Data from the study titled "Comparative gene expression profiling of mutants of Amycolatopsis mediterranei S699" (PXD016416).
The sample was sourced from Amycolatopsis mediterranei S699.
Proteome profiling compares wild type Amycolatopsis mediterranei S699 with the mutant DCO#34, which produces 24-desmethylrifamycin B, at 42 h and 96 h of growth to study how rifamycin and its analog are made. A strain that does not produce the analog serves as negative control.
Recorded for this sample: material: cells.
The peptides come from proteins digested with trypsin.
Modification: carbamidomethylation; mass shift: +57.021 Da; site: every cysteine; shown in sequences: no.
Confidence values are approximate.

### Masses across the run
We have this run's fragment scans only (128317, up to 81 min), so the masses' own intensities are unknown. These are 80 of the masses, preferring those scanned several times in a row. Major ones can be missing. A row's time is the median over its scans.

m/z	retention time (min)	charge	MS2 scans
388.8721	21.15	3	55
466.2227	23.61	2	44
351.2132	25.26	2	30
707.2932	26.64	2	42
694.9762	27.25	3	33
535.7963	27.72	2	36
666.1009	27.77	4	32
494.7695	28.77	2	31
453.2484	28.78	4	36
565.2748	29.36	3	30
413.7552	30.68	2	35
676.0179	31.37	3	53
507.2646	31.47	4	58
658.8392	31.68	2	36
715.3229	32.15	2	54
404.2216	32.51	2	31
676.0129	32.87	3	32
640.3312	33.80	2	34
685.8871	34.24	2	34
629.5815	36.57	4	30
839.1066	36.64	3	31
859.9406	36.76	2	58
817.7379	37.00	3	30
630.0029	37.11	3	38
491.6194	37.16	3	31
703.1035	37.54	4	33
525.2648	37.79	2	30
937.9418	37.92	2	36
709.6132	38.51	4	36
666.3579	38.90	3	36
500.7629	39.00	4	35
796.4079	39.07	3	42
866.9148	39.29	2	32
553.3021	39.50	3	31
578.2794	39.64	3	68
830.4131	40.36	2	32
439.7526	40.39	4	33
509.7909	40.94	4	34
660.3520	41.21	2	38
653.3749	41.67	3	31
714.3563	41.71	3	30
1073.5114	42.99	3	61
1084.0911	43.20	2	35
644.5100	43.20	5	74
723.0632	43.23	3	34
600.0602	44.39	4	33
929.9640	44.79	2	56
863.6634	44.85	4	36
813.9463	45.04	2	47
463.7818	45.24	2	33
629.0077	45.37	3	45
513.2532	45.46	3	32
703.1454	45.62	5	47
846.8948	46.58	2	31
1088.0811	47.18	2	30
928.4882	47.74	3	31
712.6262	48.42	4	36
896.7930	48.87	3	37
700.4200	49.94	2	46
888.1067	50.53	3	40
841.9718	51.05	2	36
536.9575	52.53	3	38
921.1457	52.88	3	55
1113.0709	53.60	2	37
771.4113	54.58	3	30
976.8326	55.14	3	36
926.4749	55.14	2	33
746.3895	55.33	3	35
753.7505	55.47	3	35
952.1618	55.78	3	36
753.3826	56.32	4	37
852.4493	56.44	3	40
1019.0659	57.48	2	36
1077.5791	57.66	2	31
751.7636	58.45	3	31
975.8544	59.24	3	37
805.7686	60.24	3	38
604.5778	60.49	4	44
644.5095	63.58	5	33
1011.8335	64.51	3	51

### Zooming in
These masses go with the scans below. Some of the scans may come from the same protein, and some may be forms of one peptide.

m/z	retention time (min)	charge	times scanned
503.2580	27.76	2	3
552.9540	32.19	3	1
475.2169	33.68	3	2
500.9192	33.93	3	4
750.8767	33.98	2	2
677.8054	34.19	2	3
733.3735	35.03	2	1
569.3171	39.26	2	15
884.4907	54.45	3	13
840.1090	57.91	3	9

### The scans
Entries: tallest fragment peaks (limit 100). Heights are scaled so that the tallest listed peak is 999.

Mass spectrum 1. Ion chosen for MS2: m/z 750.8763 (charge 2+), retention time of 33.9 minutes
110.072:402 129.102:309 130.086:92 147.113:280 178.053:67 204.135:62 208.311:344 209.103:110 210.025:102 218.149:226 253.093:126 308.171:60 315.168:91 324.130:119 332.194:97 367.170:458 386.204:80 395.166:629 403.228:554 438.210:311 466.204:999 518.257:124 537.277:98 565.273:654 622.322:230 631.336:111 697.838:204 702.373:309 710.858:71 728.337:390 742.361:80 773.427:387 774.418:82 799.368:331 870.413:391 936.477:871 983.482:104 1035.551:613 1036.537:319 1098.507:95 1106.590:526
Explained peaks:
110.072  immonium H
129.102  y1-H2O
130.086  y1-NH3
147.113  y1
209.103  internal HA
218.149  y2
253.093  internal DH
308.171  internal HAV
315.168  y3-NH3
324.130  internal ADH
332.194  y3
367.170  a4
386.204  y4-NH3
395.166  b4
403.228  y4
438.210  a5
466.204  b5
518.257  y5
537.277  a6
565.273  b6
622.322  y12 2+
631.336  y6
702.373  y7
728.337  b7
742.361  parent-NH3 2+
773.427  y8
799.368  b8
870.413  b9
936.477  y9
983.482  b10
1035.551  y10
1098.507  b11
1106.590  y11
Shortlist: {"AADHAVYAALDANAK": "99%"}
From: Glutamate-1-semialdehyde 2,1-aminomutase (hemL, A0A9R0U5X9)

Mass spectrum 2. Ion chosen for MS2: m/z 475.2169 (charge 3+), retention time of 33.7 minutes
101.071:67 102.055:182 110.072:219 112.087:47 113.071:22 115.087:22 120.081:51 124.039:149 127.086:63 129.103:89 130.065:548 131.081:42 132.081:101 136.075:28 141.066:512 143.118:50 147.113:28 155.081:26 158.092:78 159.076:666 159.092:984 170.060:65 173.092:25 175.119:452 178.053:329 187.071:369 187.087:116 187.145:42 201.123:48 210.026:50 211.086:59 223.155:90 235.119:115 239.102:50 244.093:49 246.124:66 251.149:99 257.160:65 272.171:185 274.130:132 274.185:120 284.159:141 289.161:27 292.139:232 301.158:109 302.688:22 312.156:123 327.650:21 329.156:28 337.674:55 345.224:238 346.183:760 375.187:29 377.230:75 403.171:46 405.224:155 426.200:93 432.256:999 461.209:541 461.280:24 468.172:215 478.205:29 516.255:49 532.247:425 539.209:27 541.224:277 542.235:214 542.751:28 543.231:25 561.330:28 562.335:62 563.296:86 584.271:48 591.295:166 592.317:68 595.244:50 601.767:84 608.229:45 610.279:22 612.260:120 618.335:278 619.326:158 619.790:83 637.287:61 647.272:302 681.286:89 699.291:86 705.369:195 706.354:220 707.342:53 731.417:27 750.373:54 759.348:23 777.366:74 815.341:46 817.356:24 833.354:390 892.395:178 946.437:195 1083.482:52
Explained peaks:
102.055  immonium E
110.072  immonium H
112.087  immonium R-NH3
127.086  internal GP-CO
155.081  internal GP
158.092  y1-NH3
159.076  a2
159.092  immonium W
175.119  y1
187.071  b2
223.155  internal HL-CO
235.119  internal PH
244.093  b3
251.149  internal HL
289.161  y2
292.139  internal GPH
329.156  y3-NH3
346.183  y3
405.224  internal GPHL
461.209  y4
478.205  b5
532.247  y5
610.279  y11-H2O 2+
647.272  y6
777.366  b7
815.341  y7-H2O
833.354  y7
892.395  b8
946.437  y8
Shortlist: {"GEGPHLWDADGNR": "99%"}
From: Glutamate-1-semialdehyde 2,1-aminomutase (hemL, A0A9R0U5X9)

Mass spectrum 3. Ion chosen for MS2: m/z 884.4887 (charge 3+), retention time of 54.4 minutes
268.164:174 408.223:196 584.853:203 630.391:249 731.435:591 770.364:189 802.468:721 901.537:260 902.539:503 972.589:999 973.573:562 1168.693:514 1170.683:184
Explained peaks:
268.164  internal PVA
408.223  internal PGGPV
584.853  y12 2+
630.391  y6
731.435  y7
802.468  y8
901.537  y9
972.589  y10
1168.693  y12
Shortlist: {"LAPGGPVYQAGTLSGNPVAVATGLATLR": "60%"}
From: Glutamate-1-semialdehyde 2,1-aminomutase (hemL, A0A9R0U5X9), if the peptide is right

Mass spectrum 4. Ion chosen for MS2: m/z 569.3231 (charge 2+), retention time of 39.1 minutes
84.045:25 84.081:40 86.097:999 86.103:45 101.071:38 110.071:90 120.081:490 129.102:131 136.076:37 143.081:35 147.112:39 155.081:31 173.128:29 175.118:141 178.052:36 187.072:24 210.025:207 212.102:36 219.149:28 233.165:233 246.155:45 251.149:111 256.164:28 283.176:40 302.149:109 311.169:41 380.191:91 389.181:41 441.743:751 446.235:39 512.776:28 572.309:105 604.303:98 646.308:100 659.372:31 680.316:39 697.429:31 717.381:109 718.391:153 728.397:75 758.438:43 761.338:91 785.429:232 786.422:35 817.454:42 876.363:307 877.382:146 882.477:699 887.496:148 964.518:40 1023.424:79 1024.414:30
Explained peaks:
86.097  immonium L/I
143.081  b2
155.081  internal PG
175.118  y1
212.102  internal PGG
256.164  b3
311.169  internal PGGV
441.743  y9 2+
572.309  y5
728.397  y7
785.429  y8
882.477  y9
Shortlist: {"AAIPGGVNSPVR": "85%"}
From: Glutamate-1-semialdehyde 2,1-aminomutase (hemL, A0A9R0U5X9)

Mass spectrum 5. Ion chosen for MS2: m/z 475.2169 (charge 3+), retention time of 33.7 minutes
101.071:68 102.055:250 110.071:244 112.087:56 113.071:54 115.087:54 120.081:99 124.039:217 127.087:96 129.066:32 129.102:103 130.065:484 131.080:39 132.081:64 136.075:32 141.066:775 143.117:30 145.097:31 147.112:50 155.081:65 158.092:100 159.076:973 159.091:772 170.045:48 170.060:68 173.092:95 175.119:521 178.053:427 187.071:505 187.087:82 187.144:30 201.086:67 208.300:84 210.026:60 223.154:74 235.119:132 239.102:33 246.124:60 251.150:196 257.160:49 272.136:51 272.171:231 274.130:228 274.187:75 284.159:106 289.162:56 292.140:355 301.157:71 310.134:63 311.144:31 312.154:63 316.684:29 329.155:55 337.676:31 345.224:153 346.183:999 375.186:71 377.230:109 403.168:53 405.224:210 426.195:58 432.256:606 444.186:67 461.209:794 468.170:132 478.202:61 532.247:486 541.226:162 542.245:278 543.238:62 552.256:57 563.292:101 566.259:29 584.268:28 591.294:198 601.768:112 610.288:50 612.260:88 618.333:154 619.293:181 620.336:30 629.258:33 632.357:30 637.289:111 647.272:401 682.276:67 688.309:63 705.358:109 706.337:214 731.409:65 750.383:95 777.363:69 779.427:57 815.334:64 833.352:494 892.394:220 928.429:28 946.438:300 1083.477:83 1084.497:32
The same precursor as scan 2 and at about the same time. The peaks in common include that scan's y1, y2, y3, y4, y5, y6, y7 and y8.
Explained peaks:
102.055  immonium E
110.071  immonium H
112.087  immonium R-NH3
127.087  internal GP-CO
155.081  internal GP
158.092  y1-NH3
159.076  a2
159.091  immonium W
175.119  y1
187.071  b2
223.154  internal HL-CO
235.119  internal PH
251.150  internal HL
272.136  y2-NH3
289.162  y2
292.140  internal GPH
329.155  y3-NH3
346.183  y3
405.224  internal GPHL
444.186  y4-NH3
461.209  y4
478.202  b5
532.247  y5
542.245  y9 2+
552.256  internal HLWD
563.292  a6
591.294  b6
610.288  y11-H2O 2+
619.293  y11 2+
629.258  y6-H2O
647.272  y6
777.363  b7
815.334  y7-H2O
833.352  y7
892.394  b8
928.429  y8-H2O
946.438  y8
Shortlist: {"GEGPHLWDADGNR": "99%"}
From: Glutamate-1-semialdehyde 2,1-aminomutase (hemL, A0A9R0U5X9)

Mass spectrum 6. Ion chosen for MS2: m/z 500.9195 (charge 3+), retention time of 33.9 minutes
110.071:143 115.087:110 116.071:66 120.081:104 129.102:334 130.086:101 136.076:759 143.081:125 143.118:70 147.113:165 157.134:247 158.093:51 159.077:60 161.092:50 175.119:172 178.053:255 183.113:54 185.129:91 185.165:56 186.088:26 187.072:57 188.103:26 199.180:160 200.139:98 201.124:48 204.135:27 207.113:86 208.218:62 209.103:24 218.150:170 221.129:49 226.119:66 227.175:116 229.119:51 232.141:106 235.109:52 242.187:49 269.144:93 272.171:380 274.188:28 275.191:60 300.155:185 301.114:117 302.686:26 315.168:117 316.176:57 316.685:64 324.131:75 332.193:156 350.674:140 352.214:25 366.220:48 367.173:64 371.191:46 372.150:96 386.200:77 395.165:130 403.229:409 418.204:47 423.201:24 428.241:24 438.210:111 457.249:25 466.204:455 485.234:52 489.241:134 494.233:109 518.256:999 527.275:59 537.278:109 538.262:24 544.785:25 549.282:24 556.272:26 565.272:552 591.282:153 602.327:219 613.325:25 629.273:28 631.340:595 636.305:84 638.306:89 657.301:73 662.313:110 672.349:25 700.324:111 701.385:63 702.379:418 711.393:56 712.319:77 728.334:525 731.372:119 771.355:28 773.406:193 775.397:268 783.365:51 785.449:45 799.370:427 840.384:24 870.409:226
Same neutral mass as scan 1, in a different charge state and at about the same time. Shared peaks include that scan's b9, y1, y2, y3, y4, y5, y6 and y7.
Explained peaks:
110.071  immonium H
115.087  a2
129.102  y1-H2O
130.086  y1-NH3
136.076  immonium Y
143.081  b2
147.113  y1
157.134  internal AL-CO
158.093  internal AN-CO
159.077  internal AD-CO
185.129  internal AL
186.088  internal AN
187.072  internal AD
200.139  y2-H2O
201.124  y2-NH3
207.113  internal YA-CO
209.103  internal HA
218.150  y2
229.119  internal LD
235.109  internal YA
300.155  internal ALD
301.114  internal DAN
315.168  y3-NH3
316.176  y6 2+
324.131  internal ADH
332.193  y3
367.173  a4
371.191  internal AALD
372.150  internal DANA
386.200  y4-NH3
395.165  b4
403.229  y4
438.210  a5
466.204  b5
518.256  y5
537.278  a6
544.785  y11-H2O 2+
565.272  b6
613.325  y6-H2O
631.340  y6
702.379  y7
728.334  b7
799.370  b8
870.409  b9
Shortlist: {"AADHAVYAALDANAK": "99%"}
From: Glutamate-1-semialdehyde 2,1-aminomutase (hemL, A0A9R0U5X9)

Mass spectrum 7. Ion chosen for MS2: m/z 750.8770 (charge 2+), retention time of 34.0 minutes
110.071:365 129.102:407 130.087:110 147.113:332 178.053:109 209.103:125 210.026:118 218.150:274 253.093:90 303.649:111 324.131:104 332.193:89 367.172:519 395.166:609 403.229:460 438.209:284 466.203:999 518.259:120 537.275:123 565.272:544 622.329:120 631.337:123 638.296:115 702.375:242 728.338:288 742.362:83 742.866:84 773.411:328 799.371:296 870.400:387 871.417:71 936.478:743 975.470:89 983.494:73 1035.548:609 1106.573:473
The same precursor as scan 1 and at about the same time. Shared peaks include scan 1's y5, y6, y7, y8, y9, y10, y11 and y12 2+.
Explained peaks:
110.071  immonium H
129.102  y1-H2O
130.087  y1-NH3
147.113  y1
209.103  internal HA
218.150  y2
253.093  internal DH
324.131  internal ADH
332.193  y3
367.172  a4
395.166  b4
403.229  y4
438.209  a5
466.203  b5
518.259  y5
537.275  a6
565.272  b6
622.329  y12 2+
631.337  y6
702.375  y7
728.338  b7
742.362  parent-NH3 2+
742.866  parent-NH3 2+ iso1
773.411  y8
799.371  b8
870.400  b9
936.478  y9
983.494  b10
1035.548  y10
1106.573  y11
Shortlist: {"AADHAVYAALDANAK": "99%"}
From: Glutamate-1-semialdehyde 2,1-aminomutase (hemL, A0A9R0U5X9)

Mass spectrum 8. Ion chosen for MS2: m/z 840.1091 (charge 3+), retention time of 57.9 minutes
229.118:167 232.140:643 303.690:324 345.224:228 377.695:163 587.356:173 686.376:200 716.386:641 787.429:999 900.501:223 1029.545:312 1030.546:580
Explained peaks:
229.118  internal EV
232.140  y2
345.224  y3
587.356  y5
716.386  y6
787.429  y7
900.501  y8
1029.545  y9
Shortlist: {"AATSGLSFGTPTIGEVELAEEIIGR": "90%"}
From: Glutamate-1-semialdehyde 2,1-aminomutase (hemL, A0A9R0U5X9)

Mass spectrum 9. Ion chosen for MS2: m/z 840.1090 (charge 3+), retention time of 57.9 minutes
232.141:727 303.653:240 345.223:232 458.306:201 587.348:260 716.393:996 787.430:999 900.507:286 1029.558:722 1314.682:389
The same precursor as scan 8 and at about the same time. Recurring here: scan 8's y2, y3, y5, y6, y7, y8 and y9.
Explained peaks:
232.141  y2
345.223  y3
458.306  y4
587.348  y5
716.393  y6
787.430  y7
900.507  y8
1029.558  y9
1314.682  y12
Shortlist: {"AATSGLSFGTPTIGEVELAEEIIGR": "90%"}
From: Glutamate-1-semialdehyde 2,1-aminomutase (hemL, A0A9R0U5X9)

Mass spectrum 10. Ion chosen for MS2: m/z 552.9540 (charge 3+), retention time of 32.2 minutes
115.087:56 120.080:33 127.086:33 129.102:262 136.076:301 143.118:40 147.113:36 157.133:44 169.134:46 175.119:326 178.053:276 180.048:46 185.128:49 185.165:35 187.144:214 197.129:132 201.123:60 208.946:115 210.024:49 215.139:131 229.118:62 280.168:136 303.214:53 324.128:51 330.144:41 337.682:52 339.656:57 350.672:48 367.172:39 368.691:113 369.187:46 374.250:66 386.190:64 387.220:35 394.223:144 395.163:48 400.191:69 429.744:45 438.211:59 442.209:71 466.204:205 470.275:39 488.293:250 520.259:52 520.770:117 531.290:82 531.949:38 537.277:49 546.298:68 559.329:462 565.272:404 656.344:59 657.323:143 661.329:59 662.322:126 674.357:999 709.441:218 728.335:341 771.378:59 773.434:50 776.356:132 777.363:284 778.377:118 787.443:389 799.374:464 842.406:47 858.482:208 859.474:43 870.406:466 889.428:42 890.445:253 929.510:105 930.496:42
Against scan 7, this peptide measures about 156.10 Da heavier. Shared peaks include that scan's b4, b5, b6, b7, b8 and b9. Shifted by that mass: scan 7's y1 to 303.214 (y2 here), y2 to 374.250 (y3 here), y3 to 488.293 (y4 here), y4 to 559.329 (y5 here), y5 to 674.357 (y6 here).
Explained peaks:
115.087  a2
136.076  immonium Y
157.133  internal AL-CO
175.119  y1
185.128  internal AL
201.123  internal LD-CO
229.118  internal LD
280.168  y5 2+
303.214  y2
324.128  internal ADH
337.682  y6 2+
367.172  a4
374.250  y3
394.223  y7 2+
395.163  b4
400.191  b8 2+
429.744  y8 2+
438.211  a5
466.204  b5
488.293  y4
537.277  a6
559.329  y5
565.272  b6
656.344  y6-H2O
674.357  y6
728.335  b7
771.378  a8
787.443  y7
799.374  b8
858.482  y8
870.406  b9
929.510  y9
Shortlist: {"AADHAVYAALDANAKR": "99%"}
From: Glutamate-1-semialdehyde 2,1-aminomutase (hemL, A0A9R0U5X9)

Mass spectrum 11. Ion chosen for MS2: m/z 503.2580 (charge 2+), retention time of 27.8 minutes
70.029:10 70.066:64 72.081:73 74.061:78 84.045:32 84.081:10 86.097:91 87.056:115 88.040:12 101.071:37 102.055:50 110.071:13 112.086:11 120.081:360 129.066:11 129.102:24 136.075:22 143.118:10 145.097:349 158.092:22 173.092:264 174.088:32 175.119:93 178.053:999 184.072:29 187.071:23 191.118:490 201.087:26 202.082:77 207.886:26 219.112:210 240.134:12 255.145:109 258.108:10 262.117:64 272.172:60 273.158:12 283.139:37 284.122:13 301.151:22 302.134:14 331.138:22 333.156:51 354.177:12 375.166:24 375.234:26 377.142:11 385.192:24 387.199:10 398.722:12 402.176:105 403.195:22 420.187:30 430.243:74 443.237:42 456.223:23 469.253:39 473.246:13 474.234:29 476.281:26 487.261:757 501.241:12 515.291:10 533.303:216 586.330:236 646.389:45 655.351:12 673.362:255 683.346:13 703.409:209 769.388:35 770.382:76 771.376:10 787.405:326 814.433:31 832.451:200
Explained peaks:
70.066  immonium P
72.081  immonium V
74.061  immonium T
87.056  immonium N
112.086  immonium R-NH3
120.081  immonium F
158.092  y1-NH3
174.088  internal NS-CO
175.119  y1
184.072  internal NS-H2O
191.118  a2
202.082  internal NS
219.112  b2
255.145  y2-NH3
262.117  internal FN
272.172  y2
283.139  internal NSV-H2O
301.151  internal NSV
333.156  b3
402.176  b4-H2O
420.187  b4
430.243  y4
469.253  y5-H2O
487.261  y5
501.241  b5-H2O
586.330  y6
655.351  y7-H2O
673.362  y7
769.388  y8-H2O
770.382  y8-NH3
787.405  y8
Shortlist: {"AFNSVGGTPR": "99%"}
From: Glutamate-1-semialdehyde 2,1-aminomutase (hemL, A0A9R0U5X9)

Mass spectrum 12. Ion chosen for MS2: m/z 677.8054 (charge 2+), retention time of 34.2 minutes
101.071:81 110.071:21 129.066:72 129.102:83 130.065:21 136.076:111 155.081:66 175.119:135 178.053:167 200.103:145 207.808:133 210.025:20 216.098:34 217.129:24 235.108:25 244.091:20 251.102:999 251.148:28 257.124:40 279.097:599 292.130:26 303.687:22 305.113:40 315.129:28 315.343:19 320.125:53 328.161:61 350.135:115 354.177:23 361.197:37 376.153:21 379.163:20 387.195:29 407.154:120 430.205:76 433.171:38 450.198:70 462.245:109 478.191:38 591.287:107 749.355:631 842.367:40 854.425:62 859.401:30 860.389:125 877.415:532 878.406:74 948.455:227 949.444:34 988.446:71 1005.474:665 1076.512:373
Explained peaks:
101.071  immonium Q
129.066  internal AG
136.076  immonium Y
175.119  y1
200.103  internal AQ
235.108  internal YA
251.102  a2
257.124  internal GAQ
279.097  b2
292.130  internal YAG
328.161  internal AGAQ
350.135  b3
361.197  y2
379.163  a4
407.154  b4
430.205  y7-H2O 2+
450.198  a5
462.245  y3
478.191  b5
591.287  y4
749.355  y6
859.401  y7-H2O
860.389  y7-NH3
877.415  y7
948.455  y8
988.446  y9-NH3
1005.474  y9
1076.512  y10
Shortlist: {"DYAGAQASETWR": "99%"}
From: Glutamate-1-semialdehyde 2,1-aminomutase (hemL, A0A9R0U5X9)

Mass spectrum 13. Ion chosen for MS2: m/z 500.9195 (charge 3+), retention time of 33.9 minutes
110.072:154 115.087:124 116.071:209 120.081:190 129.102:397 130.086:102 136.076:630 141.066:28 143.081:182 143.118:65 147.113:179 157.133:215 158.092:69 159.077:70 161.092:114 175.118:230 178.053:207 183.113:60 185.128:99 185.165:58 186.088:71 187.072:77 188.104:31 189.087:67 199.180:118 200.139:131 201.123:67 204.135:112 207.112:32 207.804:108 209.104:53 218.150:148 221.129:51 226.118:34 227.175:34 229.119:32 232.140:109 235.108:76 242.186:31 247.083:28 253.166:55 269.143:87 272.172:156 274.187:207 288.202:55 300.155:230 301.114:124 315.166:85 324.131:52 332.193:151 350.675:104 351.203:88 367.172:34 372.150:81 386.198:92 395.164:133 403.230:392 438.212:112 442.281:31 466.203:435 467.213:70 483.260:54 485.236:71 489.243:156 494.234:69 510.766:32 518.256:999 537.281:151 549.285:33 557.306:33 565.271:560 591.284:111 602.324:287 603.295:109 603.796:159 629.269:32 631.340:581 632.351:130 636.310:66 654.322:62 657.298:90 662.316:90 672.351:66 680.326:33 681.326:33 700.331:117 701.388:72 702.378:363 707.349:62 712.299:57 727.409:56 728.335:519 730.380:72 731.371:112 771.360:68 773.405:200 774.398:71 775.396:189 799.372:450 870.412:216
Same precursor as scan 6 and at about the same time. The peaks in common include scan 6's b9, y1, y2, y3, y4, y5, y6 and y7.
Explained peaks:
110.072  immonium H
115.087  a2
129.102  y1-H2O
130.086  y1-NH3
136.076  immonium Y
143.081  b2
147.113  y1
157.133  internal AL-CO
158.092  internal AN-CO
159.077  internal AD-CO
185.128  internal AL
186.088  internal AN
187.072  internal AD
200.139  y2-H2O
201.123  y2-NH3
207.112  internal YA-CO
209.104  internal HA
218.150  y2
229.119  internal LD
235.108  internal YA
300.155  internal ALD
301.114  internal DAN
315.166  y3-NH3
324.131  internal ADH
332.193  y3
367.172  a4
372.150  internal DANA
386.198  y4-NH3
395.164  b4
403.230  y4
438.212  a5
466.203  b5
518.256  y5
565.271  b6
631.340  y6
702.378  y7
728.335  b7
773.405  y8
799.372  b8
870.412  b9
Shortlist: {"AADHAVYAALDANAK": "99%"}
From: Glutamate-1-semialdehyde 2,1-aminomutase (hemL, A0A9R0U5X9)

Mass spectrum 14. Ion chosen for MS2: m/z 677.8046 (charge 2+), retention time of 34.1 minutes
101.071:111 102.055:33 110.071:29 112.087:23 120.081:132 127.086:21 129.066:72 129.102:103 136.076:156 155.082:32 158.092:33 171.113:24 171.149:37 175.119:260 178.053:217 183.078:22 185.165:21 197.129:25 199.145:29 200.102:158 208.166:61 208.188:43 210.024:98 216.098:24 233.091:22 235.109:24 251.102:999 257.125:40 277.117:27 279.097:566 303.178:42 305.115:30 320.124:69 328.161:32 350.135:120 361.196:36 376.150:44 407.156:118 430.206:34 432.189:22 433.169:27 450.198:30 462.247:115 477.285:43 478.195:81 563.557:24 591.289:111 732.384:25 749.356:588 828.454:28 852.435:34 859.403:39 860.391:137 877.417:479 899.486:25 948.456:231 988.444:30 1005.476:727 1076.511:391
The same precursor as scan 12 and at about the same time. Shared peaks include that scan's y2, y3, y4, y6, y7, y8, y9 and y10.
Explained peaks:
101.071  immonium Q
102.055  immonium E
112.087  immonium R-NH3
129.066  internal AG
136.076  immonium Y
158.092  y1-NH3
175.119  y1
200.102  internal AQ
235.109  internal YA
251.102  a2
257.125  internal GAQ
279.097  b2
328.161  internal AGAQ
350.135  b3
361.196  y2
407.156  b4
430.206  y7-H2O 2+
450.198  a5
462.247  y3
478.195  b5
591.289  y4
749.356  y6
859.403  y7-H2O
860.391  y7-NH3
877.417  y7
948.456  y8
988.444  y9-NH3
1005.476  y9
1076.511  y10
Shortlist: {"DYAGAQASETWR": "99%"}
From: Glutamate-1-semialdehyde 2,1-aminomutase (hemL, A0A9R0U5X9)

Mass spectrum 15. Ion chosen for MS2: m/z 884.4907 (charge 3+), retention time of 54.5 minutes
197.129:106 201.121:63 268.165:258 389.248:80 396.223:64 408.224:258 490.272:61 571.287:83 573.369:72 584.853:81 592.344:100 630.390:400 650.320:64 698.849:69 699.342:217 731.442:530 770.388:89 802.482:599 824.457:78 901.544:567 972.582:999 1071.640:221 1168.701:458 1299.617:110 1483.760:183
Explained peaks:
197.129  internal PV
201.121  internal LS
268.165  internal PVA
389.248  y3
396.223  b5
408.224  internal PGGPV
571.287  internal PGGPVY
573.369  y5
584.853  y12 2+
592.344  b7
630.390  y6
731.442  y7
802.482  y8
901.544  y9
972.582  y10
1071.640  y11
1168.701  y12
1483.760  b16
Shortlist: {"LAPGGPVYQAGTLSGNPVAVATGLATLR": "90%"}
From: Glutamate-1-semialdehyde 2,1-aminomutase (hemL, A0A9R0U5X9)

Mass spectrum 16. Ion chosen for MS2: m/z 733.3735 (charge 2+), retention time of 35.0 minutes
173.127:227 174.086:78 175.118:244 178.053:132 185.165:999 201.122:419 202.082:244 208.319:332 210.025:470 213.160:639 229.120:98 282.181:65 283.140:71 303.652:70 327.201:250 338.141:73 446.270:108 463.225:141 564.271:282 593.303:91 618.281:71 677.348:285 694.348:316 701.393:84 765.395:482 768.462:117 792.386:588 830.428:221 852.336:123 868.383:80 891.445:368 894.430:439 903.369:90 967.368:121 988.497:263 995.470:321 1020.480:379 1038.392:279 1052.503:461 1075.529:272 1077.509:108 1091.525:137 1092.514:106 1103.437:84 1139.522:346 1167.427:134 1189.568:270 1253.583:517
Explained peaks:
174.086  internal NS-CO
175.118  y1
185.165  a2
202.082  internal NS
213.160  b2
327.201  b3
446.270  y4
593.303  y5
618.281  y12-H2O 2+
694.348  y6
701.393  y7-CH4SO
765.395  y7
830.428  y8-CH4SO
894.430  y8
988.497  y10-CH4SO
995.470  y9
1020.480  b10
1052.503  y10
1075.529  y11-CH4SO
1139.522  y11
1189.568  y12-CH4SO
1253.583  y12
Shortlist: {"LVNSGTEATM(ox)SAIR": "99%"}
From: Glutamate-1-semialdehyde 2,1-aminomutase (hemL, A0A9R0U5X9)

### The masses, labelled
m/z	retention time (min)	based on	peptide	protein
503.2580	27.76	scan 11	AFNSVGGTPR	hemL
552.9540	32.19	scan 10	AADHAVYAALDANAKR	hemL
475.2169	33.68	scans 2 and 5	GEGPHLWDADGNR	hemL
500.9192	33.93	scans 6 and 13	AADHAVYAALDANAK	hemL
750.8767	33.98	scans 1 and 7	AADHAVYAALDANAK	hemL
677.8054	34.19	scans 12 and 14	DYAGAQASETWR	hemL
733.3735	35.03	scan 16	LVNSGTEATM(ox)SAIR	hemL
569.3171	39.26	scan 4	AAIPGGVNSPVR	hemL
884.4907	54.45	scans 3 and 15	LAPGGPVYQAGTLSGNPVAVATGLATLR	hemL
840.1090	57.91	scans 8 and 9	AATSGLSFGTPTIGEVELAEEIIGR	hemL

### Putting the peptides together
- Scans 1, 2, 4, 5, 6, 7, 8, 9, 10, 11, 12, 13, 14, 15 and 16: 9 peptides of Glutamate-1-semialdehyde 2,1-aminomutase (hemL, A0A9R0U5X9). These scans cover residues 17-38, 43-55, 82-106, 115-128, 290-333 and 369-380 of its 433 residues. Scan 3 may belong here too.